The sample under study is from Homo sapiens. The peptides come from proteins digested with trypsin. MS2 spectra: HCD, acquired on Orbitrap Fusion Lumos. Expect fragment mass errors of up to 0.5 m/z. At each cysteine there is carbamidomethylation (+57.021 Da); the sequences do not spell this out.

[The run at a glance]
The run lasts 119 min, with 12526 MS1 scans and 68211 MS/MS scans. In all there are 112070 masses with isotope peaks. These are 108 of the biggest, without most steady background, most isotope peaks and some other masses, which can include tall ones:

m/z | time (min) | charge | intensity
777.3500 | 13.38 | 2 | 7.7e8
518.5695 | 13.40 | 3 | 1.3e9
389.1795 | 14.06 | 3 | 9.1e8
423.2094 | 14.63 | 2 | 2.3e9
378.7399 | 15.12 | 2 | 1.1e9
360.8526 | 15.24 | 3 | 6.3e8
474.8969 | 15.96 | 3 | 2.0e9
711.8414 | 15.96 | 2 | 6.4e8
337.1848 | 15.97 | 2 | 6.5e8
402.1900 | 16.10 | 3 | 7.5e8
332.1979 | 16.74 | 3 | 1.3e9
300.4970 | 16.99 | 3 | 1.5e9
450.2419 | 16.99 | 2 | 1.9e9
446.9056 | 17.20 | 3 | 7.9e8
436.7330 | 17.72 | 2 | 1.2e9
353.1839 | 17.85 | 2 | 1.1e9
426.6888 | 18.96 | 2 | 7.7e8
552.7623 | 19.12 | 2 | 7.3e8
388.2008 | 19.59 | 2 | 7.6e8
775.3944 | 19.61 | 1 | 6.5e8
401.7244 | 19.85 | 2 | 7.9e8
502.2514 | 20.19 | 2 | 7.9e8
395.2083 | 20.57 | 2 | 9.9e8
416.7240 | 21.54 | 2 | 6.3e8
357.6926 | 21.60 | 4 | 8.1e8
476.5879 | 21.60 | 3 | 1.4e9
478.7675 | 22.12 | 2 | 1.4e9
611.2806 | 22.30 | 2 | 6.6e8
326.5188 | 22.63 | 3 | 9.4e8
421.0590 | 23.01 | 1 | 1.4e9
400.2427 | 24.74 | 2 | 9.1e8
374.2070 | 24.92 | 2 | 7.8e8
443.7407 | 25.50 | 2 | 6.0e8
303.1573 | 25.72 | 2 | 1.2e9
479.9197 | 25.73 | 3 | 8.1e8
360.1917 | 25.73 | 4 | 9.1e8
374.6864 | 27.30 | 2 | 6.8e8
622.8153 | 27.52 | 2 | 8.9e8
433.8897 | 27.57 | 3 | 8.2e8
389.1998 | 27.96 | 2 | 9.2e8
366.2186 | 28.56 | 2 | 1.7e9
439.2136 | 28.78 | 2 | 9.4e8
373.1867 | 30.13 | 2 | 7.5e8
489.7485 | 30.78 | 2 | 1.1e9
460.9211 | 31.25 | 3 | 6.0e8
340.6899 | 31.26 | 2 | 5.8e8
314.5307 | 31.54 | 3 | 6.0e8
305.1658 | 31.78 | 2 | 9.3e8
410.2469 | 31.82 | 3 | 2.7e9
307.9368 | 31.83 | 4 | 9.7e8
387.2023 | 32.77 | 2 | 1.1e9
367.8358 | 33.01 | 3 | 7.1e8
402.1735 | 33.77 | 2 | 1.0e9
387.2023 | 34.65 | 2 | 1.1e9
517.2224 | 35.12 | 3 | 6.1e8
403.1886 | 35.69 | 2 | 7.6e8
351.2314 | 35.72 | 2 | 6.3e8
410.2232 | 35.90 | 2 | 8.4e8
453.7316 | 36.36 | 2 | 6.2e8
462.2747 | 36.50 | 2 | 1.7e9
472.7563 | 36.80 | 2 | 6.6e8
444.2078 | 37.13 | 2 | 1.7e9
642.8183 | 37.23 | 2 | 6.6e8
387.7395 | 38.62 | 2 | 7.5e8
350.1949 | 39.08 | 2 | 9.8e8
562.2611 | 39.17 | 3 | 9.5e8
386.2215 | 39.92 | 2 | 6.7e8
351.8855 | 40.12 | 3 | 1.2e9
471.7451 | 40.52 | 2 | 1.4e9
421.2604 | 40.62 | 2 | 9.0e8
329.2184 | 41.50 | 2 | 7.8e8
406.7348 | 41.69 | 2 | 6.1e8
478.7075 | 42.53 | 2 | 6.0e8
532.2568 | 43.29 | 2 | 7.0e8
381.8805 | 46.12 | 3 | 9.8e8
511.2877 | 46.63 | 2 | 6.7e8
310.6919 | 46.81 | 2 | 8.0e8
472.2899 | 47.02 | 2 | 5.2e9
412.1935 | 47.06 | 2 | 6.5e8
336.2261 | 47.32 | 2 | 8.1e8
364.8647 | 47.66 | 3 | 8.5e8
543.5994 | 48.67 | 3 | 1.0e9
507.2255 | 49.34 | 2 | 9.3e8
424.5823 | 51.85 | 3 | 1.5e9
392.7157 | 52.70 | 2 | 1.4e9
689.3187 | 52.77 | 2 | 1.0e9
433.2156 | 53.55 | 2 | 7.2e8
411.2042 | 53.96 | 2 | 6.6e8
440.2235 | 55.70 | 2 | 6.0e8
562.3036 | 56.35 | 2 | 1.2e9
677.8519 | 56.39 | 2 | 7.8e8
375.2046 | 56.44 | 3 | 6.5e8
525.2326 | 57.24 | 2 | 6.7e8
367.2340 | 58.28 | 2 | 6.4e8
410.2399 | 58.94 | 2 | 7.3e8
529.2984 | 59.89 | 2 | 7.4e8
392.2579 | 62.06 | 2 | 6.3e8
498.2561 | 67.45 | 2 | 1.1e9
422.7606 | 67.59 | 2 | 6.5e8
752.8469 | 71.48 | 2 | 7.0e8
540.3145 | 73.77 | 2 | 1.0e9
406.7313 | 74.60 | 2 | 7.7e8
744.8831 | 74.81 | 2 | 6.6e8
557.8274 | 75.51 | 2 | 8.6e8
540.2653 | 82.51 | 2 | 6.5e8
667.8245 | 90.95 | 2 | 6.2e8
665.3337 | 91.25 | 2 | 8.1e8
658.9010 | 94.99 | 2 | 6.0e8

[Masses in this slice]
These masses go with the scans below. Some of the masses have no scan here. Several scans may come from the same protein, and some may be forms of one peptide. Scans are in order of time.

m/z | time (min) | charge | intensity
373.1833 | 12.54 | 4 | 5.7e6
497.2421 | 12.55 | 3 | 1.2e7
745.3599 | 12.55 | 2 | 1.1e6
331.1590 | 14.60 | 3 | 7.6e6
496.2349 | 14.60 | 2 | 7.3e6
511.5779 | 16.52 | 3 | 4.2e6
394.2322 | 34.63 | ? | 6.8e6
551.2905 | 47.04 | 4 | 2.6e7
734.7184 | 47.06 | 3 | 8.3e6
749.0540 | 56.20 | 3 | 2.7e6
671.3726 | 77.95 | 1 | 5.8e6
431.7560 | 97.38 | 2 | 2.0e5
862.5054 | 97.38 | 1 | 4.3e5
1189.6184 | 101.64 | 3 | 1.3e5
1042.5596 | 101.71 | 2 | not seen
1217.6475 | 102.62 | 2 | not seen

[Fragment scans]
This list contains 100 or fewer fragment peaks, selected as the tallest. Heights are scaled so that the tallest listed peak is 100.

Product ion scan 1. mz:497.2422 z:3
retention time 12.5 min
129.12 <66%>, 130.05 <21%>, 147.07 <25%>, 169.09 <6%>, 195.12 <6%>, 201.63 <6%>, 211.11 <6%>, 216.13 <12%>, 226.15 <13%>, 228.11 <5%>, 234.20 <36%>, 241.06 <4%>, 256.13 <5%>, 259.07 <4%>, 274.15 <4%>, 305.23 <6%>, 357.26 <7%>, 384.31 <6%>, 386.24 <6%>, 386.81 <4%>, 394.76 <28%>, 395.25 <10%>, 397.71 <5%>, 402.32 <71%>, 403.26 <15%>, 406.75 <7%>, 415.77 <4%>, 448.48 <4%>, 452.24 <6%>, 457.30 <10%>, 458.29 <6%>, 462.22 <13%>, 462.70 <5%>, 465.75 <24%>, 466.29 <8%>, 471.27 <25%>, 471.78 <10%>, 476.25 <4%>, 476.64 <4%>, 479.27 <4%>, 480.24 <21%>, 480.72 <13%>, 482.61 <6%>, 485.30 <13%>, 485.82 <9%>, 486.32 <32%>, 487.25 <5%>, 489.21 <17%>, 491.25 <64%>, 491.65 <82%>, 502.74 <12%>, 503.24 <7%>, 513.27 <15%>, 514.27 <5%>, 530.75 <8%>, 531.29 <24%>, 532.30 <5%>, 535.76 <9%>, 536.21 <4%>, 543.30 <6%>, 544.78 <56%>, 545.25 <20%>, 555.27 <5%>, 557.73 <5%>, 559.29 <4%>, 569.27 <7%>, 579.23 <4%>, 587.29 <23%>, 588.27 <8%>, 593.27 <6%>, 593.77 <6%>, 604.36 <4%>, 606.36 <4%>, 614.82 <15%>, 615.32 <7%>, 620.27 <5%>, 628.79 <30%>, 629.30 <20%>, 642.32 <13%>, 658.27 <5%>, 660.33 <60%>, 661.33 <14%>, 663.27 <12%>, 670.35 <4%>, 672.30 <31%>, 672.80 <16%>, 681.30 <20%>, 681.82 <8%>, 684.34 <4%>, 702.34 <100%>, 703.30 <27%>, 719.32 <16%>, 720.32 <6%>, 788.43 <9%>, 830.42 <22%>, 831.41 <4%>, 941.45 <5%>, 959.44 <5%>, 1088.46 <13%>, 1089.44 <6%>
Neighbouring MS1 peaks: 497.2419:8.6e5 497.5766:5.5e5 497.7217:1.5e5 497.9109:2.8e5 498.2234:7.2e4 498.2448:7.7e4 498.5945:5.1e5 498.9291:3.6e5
Assignment: AREETDKEEPASK
Match probability: 99%
Peak assignments: 129.12 y1-H2O, 147.07 y1, 201.63 y4++, 211.11 b2-NH3, 216.13 y2-H2O, 228.11 b2, 234.20 y2, 305.23 y3, 357.26 b3, 384.31 y4-H2O, 394.76 y7++, 402.32 y4, 403.26 y4 isotope, 452.24 y8++, 471.27 b8-H2O++, 480.24 b8++, 486.32 b4, 487.25 b4 isotope, 491.65 prec-H2O+++, 502.74 y9++, 513.27 y5-H2O, 531.29 y5, 532.30 y5 isotope, 535.76 b9-H2O++, 544.78 b9++, 569.27 b5-H2O, 587.29 b5, 588.27 b5 isotope, 593.27 b10++, 628.79 b11++, 642.32 y6-H2O, 660.33 y6, 661.33 y6 isotope, 672.30 b12++, 684.34 b6-H2O, 702.34 b6, 703.30 b6 isotope, 788.43 y7, 830.42 b7, 831.41 b7 isotope, 941.45 b8-H2O, 959.44 b8, 1088.46 b9, 1089.44 b9 isotope

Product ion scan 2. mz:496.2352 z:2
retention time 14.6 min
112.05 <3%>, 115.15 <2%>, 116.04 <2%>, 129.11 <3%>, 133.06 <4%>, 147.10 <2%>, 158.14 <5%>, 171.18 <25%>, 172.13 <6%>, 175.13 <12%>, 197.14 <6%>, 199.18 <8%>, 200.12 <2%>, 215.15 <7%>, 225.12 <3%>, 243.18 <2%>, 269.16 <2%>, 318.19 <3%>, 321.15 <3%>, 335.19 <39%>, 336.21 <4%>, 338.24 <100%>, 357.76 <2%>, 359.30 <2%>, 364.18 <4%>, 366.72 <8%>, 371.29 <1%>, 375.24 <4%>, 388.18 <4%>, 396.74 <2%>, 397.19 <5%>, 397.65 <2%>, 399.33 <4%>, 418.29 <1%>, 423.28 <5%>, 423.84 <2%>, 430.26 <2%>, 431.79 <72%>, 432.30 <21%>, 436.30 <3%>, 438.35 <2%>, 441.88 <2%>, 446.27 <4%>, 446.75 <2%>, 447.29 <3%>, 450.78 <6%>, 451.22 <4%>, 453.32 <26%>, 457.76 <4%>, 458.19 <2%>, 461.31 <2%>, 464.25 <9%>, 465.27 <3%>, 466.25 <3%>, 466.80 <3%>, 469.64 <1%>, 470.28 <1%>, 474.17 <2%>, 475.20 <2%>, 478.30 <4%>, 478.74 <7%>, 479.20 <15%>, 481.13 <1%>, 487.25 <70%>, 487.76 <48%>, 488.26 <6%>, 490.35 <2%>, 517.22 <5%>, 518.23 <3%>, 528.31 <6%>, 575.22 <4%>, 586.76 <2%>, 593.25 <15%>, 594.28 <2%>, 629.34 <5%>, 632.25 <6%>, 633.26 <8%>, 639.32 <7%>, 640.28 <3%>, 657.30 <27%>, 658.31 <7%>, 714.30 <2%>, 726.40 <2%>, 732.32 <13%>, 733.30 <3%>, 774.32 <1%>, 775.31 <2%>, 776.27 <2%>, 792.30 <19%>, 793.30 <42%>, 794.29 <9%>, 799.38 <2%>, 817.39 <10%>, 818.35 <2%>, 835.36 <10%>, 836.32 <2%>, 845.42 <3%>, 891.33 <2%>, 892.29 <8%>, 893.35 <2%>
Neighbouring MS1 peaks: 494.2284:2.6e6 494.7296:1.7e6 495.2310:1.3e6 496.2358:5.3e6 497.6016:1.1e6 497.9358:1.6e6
Assignment: ELREECR
Match probability: 99%
Peak assignments: 158.14 y1-NH3, 175.13 y1, 215.15 a2, 225.12 b2-H2O, 243.18 b2, 318.19 y2-NH3, 335.19 y2, 399.33 b3, 431.79 y6++, 464.25 y3, 465.27 y3 isotope, 487.25 prec-H2O++, 528.31 b4, 575.22 y4-H2O, 593.25 y4, 594.28 y4 isotope, 639.32 b5-H2O, 657.30 b5, 658.31 b5 isotope, 732.32 y5-NH3, 733.30 y5-NH3 isotope, 799.38 b6-H2O, 817.39 b6, 818.35 b6 isotope, 845.42 y6-NH3

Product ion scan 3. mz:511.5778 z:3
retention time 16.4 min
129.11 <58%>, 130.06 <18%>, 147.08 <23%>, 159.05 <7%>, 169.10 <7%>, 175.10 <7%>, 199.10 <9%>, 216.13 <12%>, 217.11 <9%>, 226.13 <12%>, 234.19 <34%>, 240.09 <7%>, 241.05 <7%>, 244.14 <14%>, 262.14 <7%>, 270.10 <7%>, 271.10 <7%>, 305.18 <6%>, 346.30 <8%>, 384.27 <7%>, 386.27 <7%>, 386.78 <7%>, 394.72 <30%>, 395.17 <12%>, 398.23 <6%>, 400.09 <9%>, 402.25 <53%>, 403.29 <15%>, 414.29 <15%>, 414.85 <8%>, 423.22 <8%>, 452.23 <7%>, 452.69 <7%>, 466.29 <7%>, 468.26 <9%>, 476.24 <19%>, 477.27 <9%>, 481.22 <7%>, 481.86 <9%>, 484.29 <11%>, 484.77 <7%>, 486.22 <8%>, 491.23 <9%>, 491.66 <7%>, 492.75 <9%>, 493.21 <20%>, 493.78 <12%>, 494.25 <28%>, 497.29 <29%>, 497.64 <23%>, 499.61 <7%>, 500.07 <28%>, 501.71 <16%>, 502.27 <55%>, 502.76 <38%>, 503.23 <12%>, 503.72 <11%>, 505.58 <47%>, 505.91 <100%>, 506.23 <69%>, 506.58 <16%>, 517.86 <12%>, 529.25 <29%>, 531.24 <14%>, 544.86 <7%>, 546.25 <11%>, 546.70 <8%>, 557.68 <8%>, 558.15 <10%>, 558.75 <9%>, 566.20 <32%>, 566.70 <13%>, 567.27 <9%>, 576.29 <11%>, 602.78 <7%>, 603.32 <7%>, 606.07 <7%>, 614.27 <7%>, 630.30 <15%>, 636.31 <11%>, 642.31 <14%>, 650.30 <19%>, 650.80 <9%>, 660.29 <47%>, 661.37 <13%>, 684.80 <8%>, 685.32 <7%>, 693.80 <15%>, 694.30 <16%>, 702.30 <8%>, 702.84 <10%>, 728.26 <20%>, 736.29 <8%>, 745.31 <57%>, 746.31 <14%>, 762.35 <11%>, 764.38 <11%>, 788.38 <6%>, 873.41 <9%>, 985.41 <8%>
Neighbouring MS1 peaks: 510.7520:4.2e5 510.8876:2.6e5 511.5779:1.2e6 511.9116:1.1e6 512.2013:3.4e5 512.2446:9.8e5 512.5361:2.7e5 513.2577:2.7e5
Against scan 1, this peptide measures about 43.01 Da heavier. The peaks in common include scan 1's y3, y4, y5, y6, y7, y7++, y8++ and y9++. Moved by the same mass, divided by the ion's charge: scan 1's b4 to 529.25, b5 to 630.30, b6 to 745.31, b7 to 873.41, b8++ to 501.71.
Assignment: [+43.0058]-AREETDKEEPASK
Match probability: 65%
Peak assignments: 129.11 y1-H2O, 147.08 y1, 216.13 y2-H2O, 234.19 y2, 305.18 y3, 384.27 y4-H2O, 394.72 y7++, 402.25 y4, 403.29 y4 isotope, 452.23 y8++, 492.75 b8-H2O++, 501.71 b8++, 502.76 y9++, 505.91 prec-H2O+++, 529.25 b4, 531.24 y5, 566.20 b9++, 630.30 b5, 650.30 b11++, 660.29 y6, 661.37 y6 isotope, 694.30 b12++, 745.31 b6, 746.31 b6 isotope, 788.38 y7, 873.41 b7

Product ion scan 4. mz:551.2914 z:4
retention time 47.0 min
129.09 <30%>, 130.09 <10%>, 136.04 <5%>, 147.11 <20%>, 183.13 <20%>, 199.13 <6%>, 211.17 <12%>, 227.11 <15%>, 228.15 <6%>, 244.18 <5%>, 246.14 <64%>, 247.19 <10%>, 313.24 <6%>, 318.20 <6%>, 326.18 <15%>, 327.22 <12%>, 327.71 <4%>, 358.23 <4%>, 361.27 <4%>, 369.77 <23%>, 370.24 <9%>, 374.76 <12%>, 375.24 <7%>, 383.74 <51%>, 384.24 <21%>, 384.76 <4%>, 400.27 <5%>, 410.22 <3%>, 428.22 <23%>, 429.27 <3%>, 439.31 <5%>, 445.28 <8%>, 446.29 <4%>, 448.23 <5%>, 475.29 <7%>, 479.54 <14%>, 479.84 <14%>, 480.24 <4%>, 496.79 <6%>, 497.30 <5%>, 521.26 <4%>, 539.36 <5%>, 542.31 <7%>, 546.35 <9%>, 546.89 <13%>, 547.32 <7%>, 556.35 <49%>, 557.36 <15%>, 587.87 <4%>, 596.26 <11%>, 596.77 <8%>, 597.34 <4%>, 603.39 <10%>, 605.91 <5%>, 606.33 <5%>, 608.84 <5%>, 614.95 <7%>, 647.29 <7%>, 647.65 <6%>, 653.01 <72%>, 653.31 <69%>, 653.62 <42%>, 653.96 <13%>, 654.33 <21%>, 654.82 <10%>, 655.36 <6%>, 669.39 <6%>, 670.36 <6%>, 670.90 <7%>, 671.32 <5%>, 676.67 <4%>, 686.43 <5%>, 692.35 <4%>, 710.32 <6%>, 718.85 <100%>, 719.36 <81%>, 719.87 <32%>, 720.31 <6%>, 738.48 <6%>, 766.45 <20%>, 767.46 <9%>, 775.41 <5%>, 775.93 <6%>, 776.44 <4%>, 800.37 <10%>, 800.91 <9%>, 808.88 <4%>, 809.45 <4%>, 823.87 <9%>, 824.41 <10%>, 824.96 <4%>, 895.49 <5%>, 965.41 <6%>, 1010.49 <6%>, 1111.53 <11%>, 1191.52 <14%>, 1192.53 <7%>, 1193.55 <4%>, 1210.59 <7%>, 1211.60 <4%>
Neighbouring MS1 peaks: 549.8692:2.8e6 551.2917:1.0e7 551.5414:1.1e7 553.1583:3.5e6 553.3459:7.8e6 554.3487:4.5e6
Assignment: RSPSKPLPEVTDEYKNDVK
Match probability: 99%
Peak assignments: 129.09 a1 or y1-H2O, 136.04 imm(Y), 147.11 y1, 227.11 b2-NH3, 244.18 b2, 246.14 y2, 313.24 a3, 361.27 y3, 383.74 b7++ or y6++, 410.22 b4-H2O, 428.22 b4, 429.27 b4 isotope, 448.23 y7++, 475.29 y4, 479.54 y12+++ or b13+++, 546.35 b10++, 556.35 b5 or y9++, 603.39 y5, 605.91 y10++, 653.01 b17+++, 670.36 y11++, 718.85 y12++ or b13++, 766.45 y6 or b7, 775.41 y13++, 800.37 b14++, 824.41 y14++, 895.49 y7, 1010.49 y8, 1111.53 y9, 1210.59 y10, 1211.60 y10 isotope

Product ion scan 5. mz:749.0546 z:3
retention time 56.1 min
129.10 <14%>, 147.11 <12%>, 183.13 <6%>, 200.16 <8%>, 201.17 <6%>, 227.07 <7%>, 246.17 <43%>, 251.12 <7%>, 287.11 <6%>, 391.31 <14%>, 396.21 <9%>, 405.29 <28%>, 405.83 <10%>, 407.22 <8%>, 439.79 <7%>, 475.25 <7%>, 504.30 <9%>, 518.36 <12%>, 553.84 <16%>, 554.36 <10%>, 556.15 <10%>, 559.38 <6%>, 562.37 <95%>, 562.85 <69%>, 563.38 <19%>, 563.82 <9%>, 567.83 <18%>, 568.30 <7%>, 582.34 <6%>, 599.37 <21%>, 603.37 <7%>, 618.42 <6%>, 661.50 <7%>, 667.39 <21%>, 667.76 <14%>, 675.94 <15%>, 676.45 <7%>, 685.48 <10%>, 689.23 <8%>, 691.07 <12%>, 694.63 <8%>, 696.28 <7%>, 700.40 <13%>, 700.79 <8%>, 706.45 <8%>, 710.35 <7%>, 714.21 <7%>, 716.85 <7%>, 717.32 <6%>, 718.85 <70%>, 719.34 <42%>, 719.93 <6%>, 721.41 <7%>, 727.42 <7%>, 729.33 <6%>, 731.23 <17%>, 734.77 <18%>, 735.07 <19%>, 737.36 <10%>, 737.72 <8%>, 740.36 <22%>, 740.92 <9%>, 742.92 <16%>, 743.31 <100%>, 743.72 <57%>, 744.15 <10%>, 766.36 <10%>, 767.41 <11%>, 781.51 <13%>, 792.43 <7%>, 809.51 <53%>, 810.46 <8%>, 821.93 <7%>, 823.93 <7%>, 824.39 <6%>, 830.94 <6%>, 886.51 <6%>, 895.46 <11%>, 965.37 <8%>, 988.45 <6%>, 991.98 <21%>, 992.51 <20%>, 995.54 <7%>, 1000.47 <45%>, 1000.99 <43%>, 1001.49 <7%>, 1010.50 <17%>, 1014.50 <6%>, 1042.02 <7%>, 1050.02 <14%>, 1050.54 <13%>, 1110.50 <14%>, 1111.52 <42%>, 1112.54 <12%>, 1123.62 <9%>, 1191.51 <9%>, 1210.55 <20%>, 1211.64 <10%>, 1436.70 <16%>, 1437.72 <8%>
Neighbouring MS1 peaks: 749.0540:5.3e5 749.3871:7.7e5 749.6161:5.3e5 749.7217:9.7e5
Against scan 4, the neutral mass is about 43.01 Da heavier. Recurring here: that scan's y2, y4, y5, y7, y8, y9, y10 and y14++. Moved by the same mass, divided by the ion's charge: that scan's b2 to 287.11, b10++ to 567.83, b14++ to 821.93.
Assignment: [+43.0058]-RSPSKPLPEVTDEYKNDVK
Match probability: 75%
Peak assignments: 129.10 y1-H2O, 147.11 y1, 200.16 b1, 246.17 y2, 287.11 b2, 405.29 b7++, 475.25 y4, 518.36 b9++, 556.15 y9++, 567.83 b10++, 582.34 b5-NH3, 599.37 b5, 603.37 y5, 618.42 b11++, 675.94 b12++, 696.28 b6, 700.40 b18+++, 718.85 y12++, 740.36 b13++, 743.31 prec-H2O+++, 766.36 y6, 781.51 a7, 792.43 b7-NH3, 809.51 b7, 810.46 b7 isotope, 821.93 b14++, 823.93 y14++, 895.46 y7, 991.98 b17-NH3++ or b17-H2O++, 992.51 y8-H2O, 1000.47 b17++, 1010.50 y8, 1014.50 y18-H2O++, 1050.02 b18++, 1111.52 y9, 1112.54 y9 isotope, 1210.55 y10, 1211.64 y10 isotope, 1436.70 y12, 1437.72 y12 isotope

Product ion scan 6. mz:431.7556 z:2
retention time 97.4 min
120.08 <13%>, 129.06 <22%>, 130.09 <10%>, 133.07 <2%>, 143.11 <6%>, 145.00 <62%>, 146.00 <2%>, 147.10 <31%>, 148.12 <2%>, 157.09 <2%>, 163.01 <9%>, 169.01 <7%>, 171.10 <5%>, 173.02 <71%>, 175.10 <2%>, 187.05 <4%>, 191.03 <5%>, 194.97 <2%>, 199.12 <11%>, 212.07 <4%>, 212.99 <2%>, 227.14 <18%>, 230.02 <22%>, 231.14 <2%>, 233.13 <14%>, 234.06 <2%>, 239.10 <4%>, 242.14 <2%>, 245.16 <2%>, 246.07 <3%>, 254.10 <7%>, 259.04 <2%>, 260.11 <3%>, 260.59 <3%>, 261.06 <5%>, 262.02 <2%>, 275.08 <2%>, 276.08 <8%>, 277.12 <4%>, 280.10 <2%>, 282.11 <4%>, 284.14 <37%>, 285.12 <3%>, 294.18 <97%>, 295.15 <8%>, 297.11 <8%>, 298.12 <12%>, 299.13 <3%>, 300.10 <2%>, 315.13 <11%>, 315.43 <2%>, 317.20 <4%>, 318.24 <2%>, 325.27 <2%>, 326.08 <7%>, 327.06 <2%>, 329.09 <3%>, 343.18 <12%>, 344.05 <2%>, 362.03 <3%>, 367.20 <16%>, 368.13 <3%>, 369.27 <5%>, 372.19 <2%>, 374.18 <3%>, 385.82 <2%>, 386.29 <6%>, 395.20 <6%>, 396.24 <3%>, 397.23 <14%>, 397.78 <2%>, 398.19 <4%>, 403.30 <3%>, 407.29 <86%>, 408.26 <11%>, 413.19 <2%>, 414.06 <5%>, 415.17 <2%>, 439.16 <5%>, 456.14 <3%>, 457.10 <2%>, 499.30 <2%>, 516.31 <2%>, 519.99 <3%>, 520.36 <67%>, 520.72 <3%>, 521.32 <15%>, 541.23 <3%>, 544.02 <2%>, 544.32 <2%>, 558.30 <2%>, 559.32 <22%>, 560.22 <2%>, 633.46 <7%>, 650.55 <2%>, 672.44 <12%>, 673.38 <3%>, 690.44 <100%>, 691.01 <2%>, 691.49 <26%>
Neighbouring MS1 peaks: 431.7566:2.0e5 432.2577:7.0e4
Assignment: [+43.0058]-EGIILFK
Match probability: 85%
Peak assignments: 120.08 imm(F), 129.06 y1-H2O, 145.00 a1, 147.10 y1, 173.02 b1, 212.07 b2-H2O, 230.02 b2, 294.18 y2, 315.13 a3, 343.18 b3, 407.29 y3, 408.26 y3 isotope, 520.36 y4, 633.46 y5, 672.44 y6-H2O, 690.44 y6

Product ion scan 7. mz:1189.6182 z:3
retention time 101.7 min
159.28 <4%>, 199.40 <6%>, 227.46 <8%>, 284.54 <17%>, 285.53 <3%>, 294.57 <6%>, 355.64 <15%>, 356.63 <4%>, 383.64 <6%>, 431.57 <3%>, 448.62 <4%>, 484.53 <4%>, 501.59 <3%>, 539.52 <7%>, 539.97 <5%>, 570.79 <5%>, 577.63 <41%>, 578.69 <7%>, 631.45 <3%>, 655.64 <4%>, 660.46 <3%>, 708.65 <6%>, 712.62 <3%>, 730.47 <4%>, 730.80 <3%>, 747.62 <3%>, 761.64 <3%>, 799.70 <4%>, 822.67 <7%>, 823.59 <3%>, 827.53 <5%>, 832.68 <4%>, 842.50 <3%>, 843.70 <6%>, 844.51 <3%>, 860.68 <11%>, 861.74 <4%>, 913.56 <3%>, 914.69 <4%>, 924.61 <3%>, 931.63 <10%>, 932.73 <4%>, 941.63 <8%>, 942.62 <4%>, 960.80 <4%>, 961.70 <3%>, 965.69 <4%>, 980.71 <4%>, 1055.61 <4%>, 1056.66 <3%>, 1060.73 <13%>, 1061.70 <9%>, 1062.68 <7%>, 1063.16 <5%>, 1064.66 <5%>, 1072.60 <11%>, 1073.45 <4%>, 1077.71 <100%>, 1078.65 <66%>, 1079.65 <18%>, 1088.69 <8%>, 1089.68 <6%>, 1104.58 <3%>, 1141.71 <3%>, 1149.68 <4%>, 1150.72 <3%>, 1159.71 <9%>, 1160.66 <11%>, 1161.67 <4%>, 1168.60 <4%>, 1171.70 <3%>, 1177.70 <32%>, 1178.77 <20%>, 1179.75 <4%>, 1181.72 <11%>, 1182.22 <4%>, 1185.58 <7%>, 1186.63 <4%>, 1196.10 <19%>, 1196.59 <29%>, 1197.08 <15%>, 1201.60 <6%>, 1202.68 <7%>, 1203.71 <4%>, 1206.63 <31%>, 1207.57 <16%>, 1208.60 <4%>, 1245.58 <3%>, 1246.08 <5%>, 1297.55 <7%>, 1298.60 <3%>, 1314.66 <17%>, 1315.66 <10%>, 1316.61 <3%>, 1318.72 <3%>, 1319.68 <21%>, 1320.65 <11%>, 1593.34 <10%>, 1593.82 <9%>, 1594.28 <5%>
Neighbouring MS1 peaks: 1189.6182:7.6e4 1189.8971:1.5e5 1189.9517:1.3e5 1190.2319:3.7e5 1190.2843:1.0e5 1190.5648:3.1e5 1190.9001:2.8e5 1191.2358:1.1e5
Assignment: LIGVPESDVENGTKLENTLQDIIQENFPNLAR
Match probability: 90%
Peak assignments: 577.63 b11++, 1060.73 b20-H2O++, 1064.66 y18++, 1088.69 y9, 1089.68 y9 isotope, 1201.60 y10, 1314.66 y11, 1315.66 y11 isotope

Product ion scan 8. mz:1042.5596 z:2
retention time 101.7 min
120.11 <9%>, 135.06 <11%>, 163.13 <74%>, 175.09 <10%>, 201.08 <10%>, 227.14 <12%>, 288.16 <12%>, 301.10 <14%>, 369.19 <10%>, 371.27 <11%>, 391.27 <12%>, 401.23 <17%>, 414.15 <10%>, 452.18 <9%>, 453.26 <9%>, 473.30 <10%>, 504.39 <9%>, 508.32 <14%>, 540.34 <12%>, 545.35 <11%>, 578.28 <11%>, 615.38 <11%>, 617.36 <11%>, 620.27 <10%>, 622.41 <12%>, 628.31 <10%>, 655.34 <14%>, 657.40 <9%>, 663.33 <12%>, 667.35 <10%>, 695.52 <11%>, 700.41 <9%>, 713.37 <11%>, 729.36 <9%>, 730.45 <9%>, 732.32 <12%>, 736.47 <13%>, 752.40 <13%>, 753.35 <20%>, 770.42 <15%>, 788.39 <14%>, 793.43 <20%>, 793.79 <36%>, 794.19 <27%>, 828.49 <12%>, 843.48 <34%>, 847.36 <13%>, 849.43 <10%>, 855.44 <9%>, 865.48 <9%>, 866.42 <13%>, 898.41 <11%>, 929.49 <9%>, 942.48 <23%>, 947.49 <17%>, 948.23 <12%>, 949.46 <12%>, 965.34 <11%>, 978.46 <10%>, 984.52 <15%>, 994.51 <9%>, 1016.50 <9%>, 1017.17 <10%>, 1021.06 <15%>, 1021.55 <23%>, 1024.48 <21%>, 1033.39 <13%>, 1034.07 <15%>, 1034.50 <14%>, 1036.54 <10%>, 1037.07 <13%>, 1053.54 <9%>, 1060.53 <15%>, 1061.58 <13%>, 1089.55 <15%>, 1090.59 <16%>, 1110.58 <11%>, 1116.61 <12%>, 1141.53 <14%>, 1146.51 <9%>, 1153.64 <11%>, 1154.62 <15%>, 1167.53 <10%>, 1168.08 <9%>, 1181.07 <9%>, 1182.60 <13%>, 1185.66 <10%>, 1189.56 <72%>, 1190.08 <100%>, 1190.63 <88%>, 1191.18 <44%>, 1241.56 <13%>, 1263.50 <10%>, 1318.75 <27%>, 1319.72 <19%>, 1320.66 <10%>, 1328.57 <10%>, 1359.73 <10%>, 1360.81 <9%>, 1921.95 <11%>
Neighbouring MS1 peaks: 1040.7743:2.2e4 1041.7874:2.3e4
Assignment: [+43.0058]-EQIKLDEGWVPLEIMIK
Match probability: 40%
Peak assignments: 301.10 b2, 391.27 y3, 414.15 b3, 504.39 y4, 615.38 y5-H2O, 655.34 b5, 729.36 y6-NH3, 752.40 b6-H2O, 753.35 b6-NH3, 770.42 b6, 843.48 y7, 942.48 y8, 1033.39 prec-H2O++, 1110.58 y9-H2O, 1185.66 y10, 1241.56 b10

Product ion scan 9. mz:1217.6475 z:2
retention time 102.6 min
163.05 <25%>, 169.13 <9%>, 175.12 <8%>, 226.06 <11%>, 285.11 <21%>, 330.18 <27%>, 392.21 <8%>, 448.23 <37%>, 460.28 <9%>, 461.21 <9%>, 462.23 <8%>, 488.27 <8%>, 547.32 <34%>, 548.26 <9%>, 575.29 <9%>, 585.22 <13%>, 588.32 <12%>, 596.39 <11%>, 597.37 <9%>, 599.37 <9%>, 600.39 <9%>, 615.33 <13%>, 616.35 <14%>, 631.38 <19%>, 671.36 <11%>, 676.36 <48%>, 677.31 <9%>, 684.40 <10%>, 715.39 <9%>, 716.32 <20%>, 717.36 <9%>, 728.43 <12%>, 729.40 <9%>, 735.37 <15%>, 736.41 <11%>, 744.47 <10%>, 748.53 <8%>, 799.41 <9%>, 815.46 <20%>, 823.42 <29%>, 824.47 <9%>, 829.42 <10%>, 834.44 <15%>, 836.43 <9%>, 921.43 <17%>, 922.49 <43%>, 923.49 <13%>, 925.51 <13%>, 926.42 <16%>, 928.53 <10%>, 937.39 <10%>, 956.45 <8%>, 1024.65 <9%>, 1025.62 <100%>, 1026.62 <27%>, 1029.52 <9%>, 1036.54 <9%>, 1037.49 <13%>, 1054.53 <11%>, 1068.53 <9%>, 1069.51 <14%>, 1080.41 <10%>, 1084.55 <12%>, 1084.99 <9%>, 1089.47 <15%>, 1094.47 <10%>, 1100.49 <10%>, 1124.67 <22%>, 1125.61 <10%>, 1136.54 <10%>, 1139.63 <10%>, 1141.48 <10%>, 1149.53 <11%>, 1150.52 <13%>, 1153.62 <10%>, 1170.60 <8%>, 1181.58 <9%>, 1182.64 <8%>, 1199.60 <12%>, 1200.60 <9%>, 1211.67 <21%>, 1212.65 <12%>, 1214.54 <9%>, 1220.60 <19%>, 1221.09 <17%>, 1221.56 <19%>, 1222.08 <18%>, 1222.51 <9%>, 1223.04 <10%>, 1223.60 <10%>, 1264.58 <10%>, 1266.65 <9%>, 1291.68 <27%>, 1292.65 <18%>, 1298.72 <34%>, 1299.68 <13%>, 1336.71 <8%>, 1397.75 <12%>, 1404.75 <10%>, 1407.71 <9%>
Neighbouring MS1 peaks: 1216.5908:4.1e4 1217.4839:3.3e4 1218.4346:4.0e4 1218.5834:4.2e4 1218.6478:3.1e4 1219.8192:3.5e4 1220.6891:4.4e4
Assignment: [+43.0058]-GIAYVEFVDVSSVPLAIGLTGQR
Match probability: 90%
Peak assignments: 175.12 y1, 285.11 b3, 448.23 b4, 461.21 y4, 547.32 b5, 548.26 b5 isotope, 631.38 y6, 676.36 b6, 677.31 b6 isotope, 744.47 y7, 815.46 y8, 823.42 b7, 824.47 b7 isotope, 922.49 b8, 923.49 b8 isotope, 928.53 y9, 1025.62 y10, 1026.62 y10 isotope, 1037.49 b9, 1124.67 y11, 1125.61 y11 isotope, 1136.54 b10, 1211.67 y12, 1212.65 y12 isotope, 1223.60 b11, 1298.72 y13, 1299.68 y13 isotope, 1397.75 y14

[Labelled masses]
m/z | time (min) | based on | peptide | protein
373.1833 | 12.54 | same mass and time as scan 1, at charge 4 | AREETDKEEPASK | SSB
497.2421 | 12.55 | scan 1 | AREETDKEEPASK | SSB
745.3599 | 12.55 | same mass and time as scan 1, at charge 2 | AREETDKEEPASK | SSB
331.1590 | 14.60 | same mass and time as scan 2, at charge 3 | ELREECR | L1RE1
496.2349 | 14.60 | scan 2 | ELREECR | L1RE1
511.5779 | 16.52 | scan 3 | [+43.0058]-AREETDKEEPASK (uncertain) | SSB, if the peptide is right
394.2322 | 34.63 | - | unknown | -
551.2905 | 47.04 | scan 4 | RSPSKPLPEVTDEYKNDVK | SSB
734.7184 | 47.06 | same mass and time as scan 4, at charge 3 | RSPSKPLPEVTDEYKNDVK | SSB
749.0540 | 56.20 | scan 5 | [+43.0058]-RSPSKPLPEVTDEYKNDVK (uncertain) | SSB, if the peptide is right
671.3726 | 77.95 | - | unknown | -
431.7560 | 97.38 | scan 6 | [+43.0058]-EGIILFK | SSB
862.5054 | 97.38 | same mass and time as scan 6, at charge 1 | [+43.0058]-EGIILFK | SSB
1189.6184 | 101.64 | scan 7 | LIGVPESDVENGTKLENTLQDIIQENFPNLAR | L1RE1
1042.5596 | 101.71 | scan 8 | [+43.0058]-EQIKLDEGWVPLEIMIK (only a guess) | SSB, if the peptide is right
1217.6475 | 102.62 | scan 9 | [+43.0058]-GIAYVEFVDVSSVPLAIGLTGQR | RBM39

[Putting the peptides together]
- Scans 1, 4 and 6: 3 peptides of Lupus La protein (SSB, P05455). These scans cover residues 91-109, 270-276 and 385-397 of its 408 residues. Scans 3, 5 and 8 may belong here too.
- Scans 2 and 7: 2 peptides of LINE-1 retrotransposable element ORF1 protein (L1RE1, Q9UN81). These scans cover residues 99-105 and 160-191 of its 338 residues.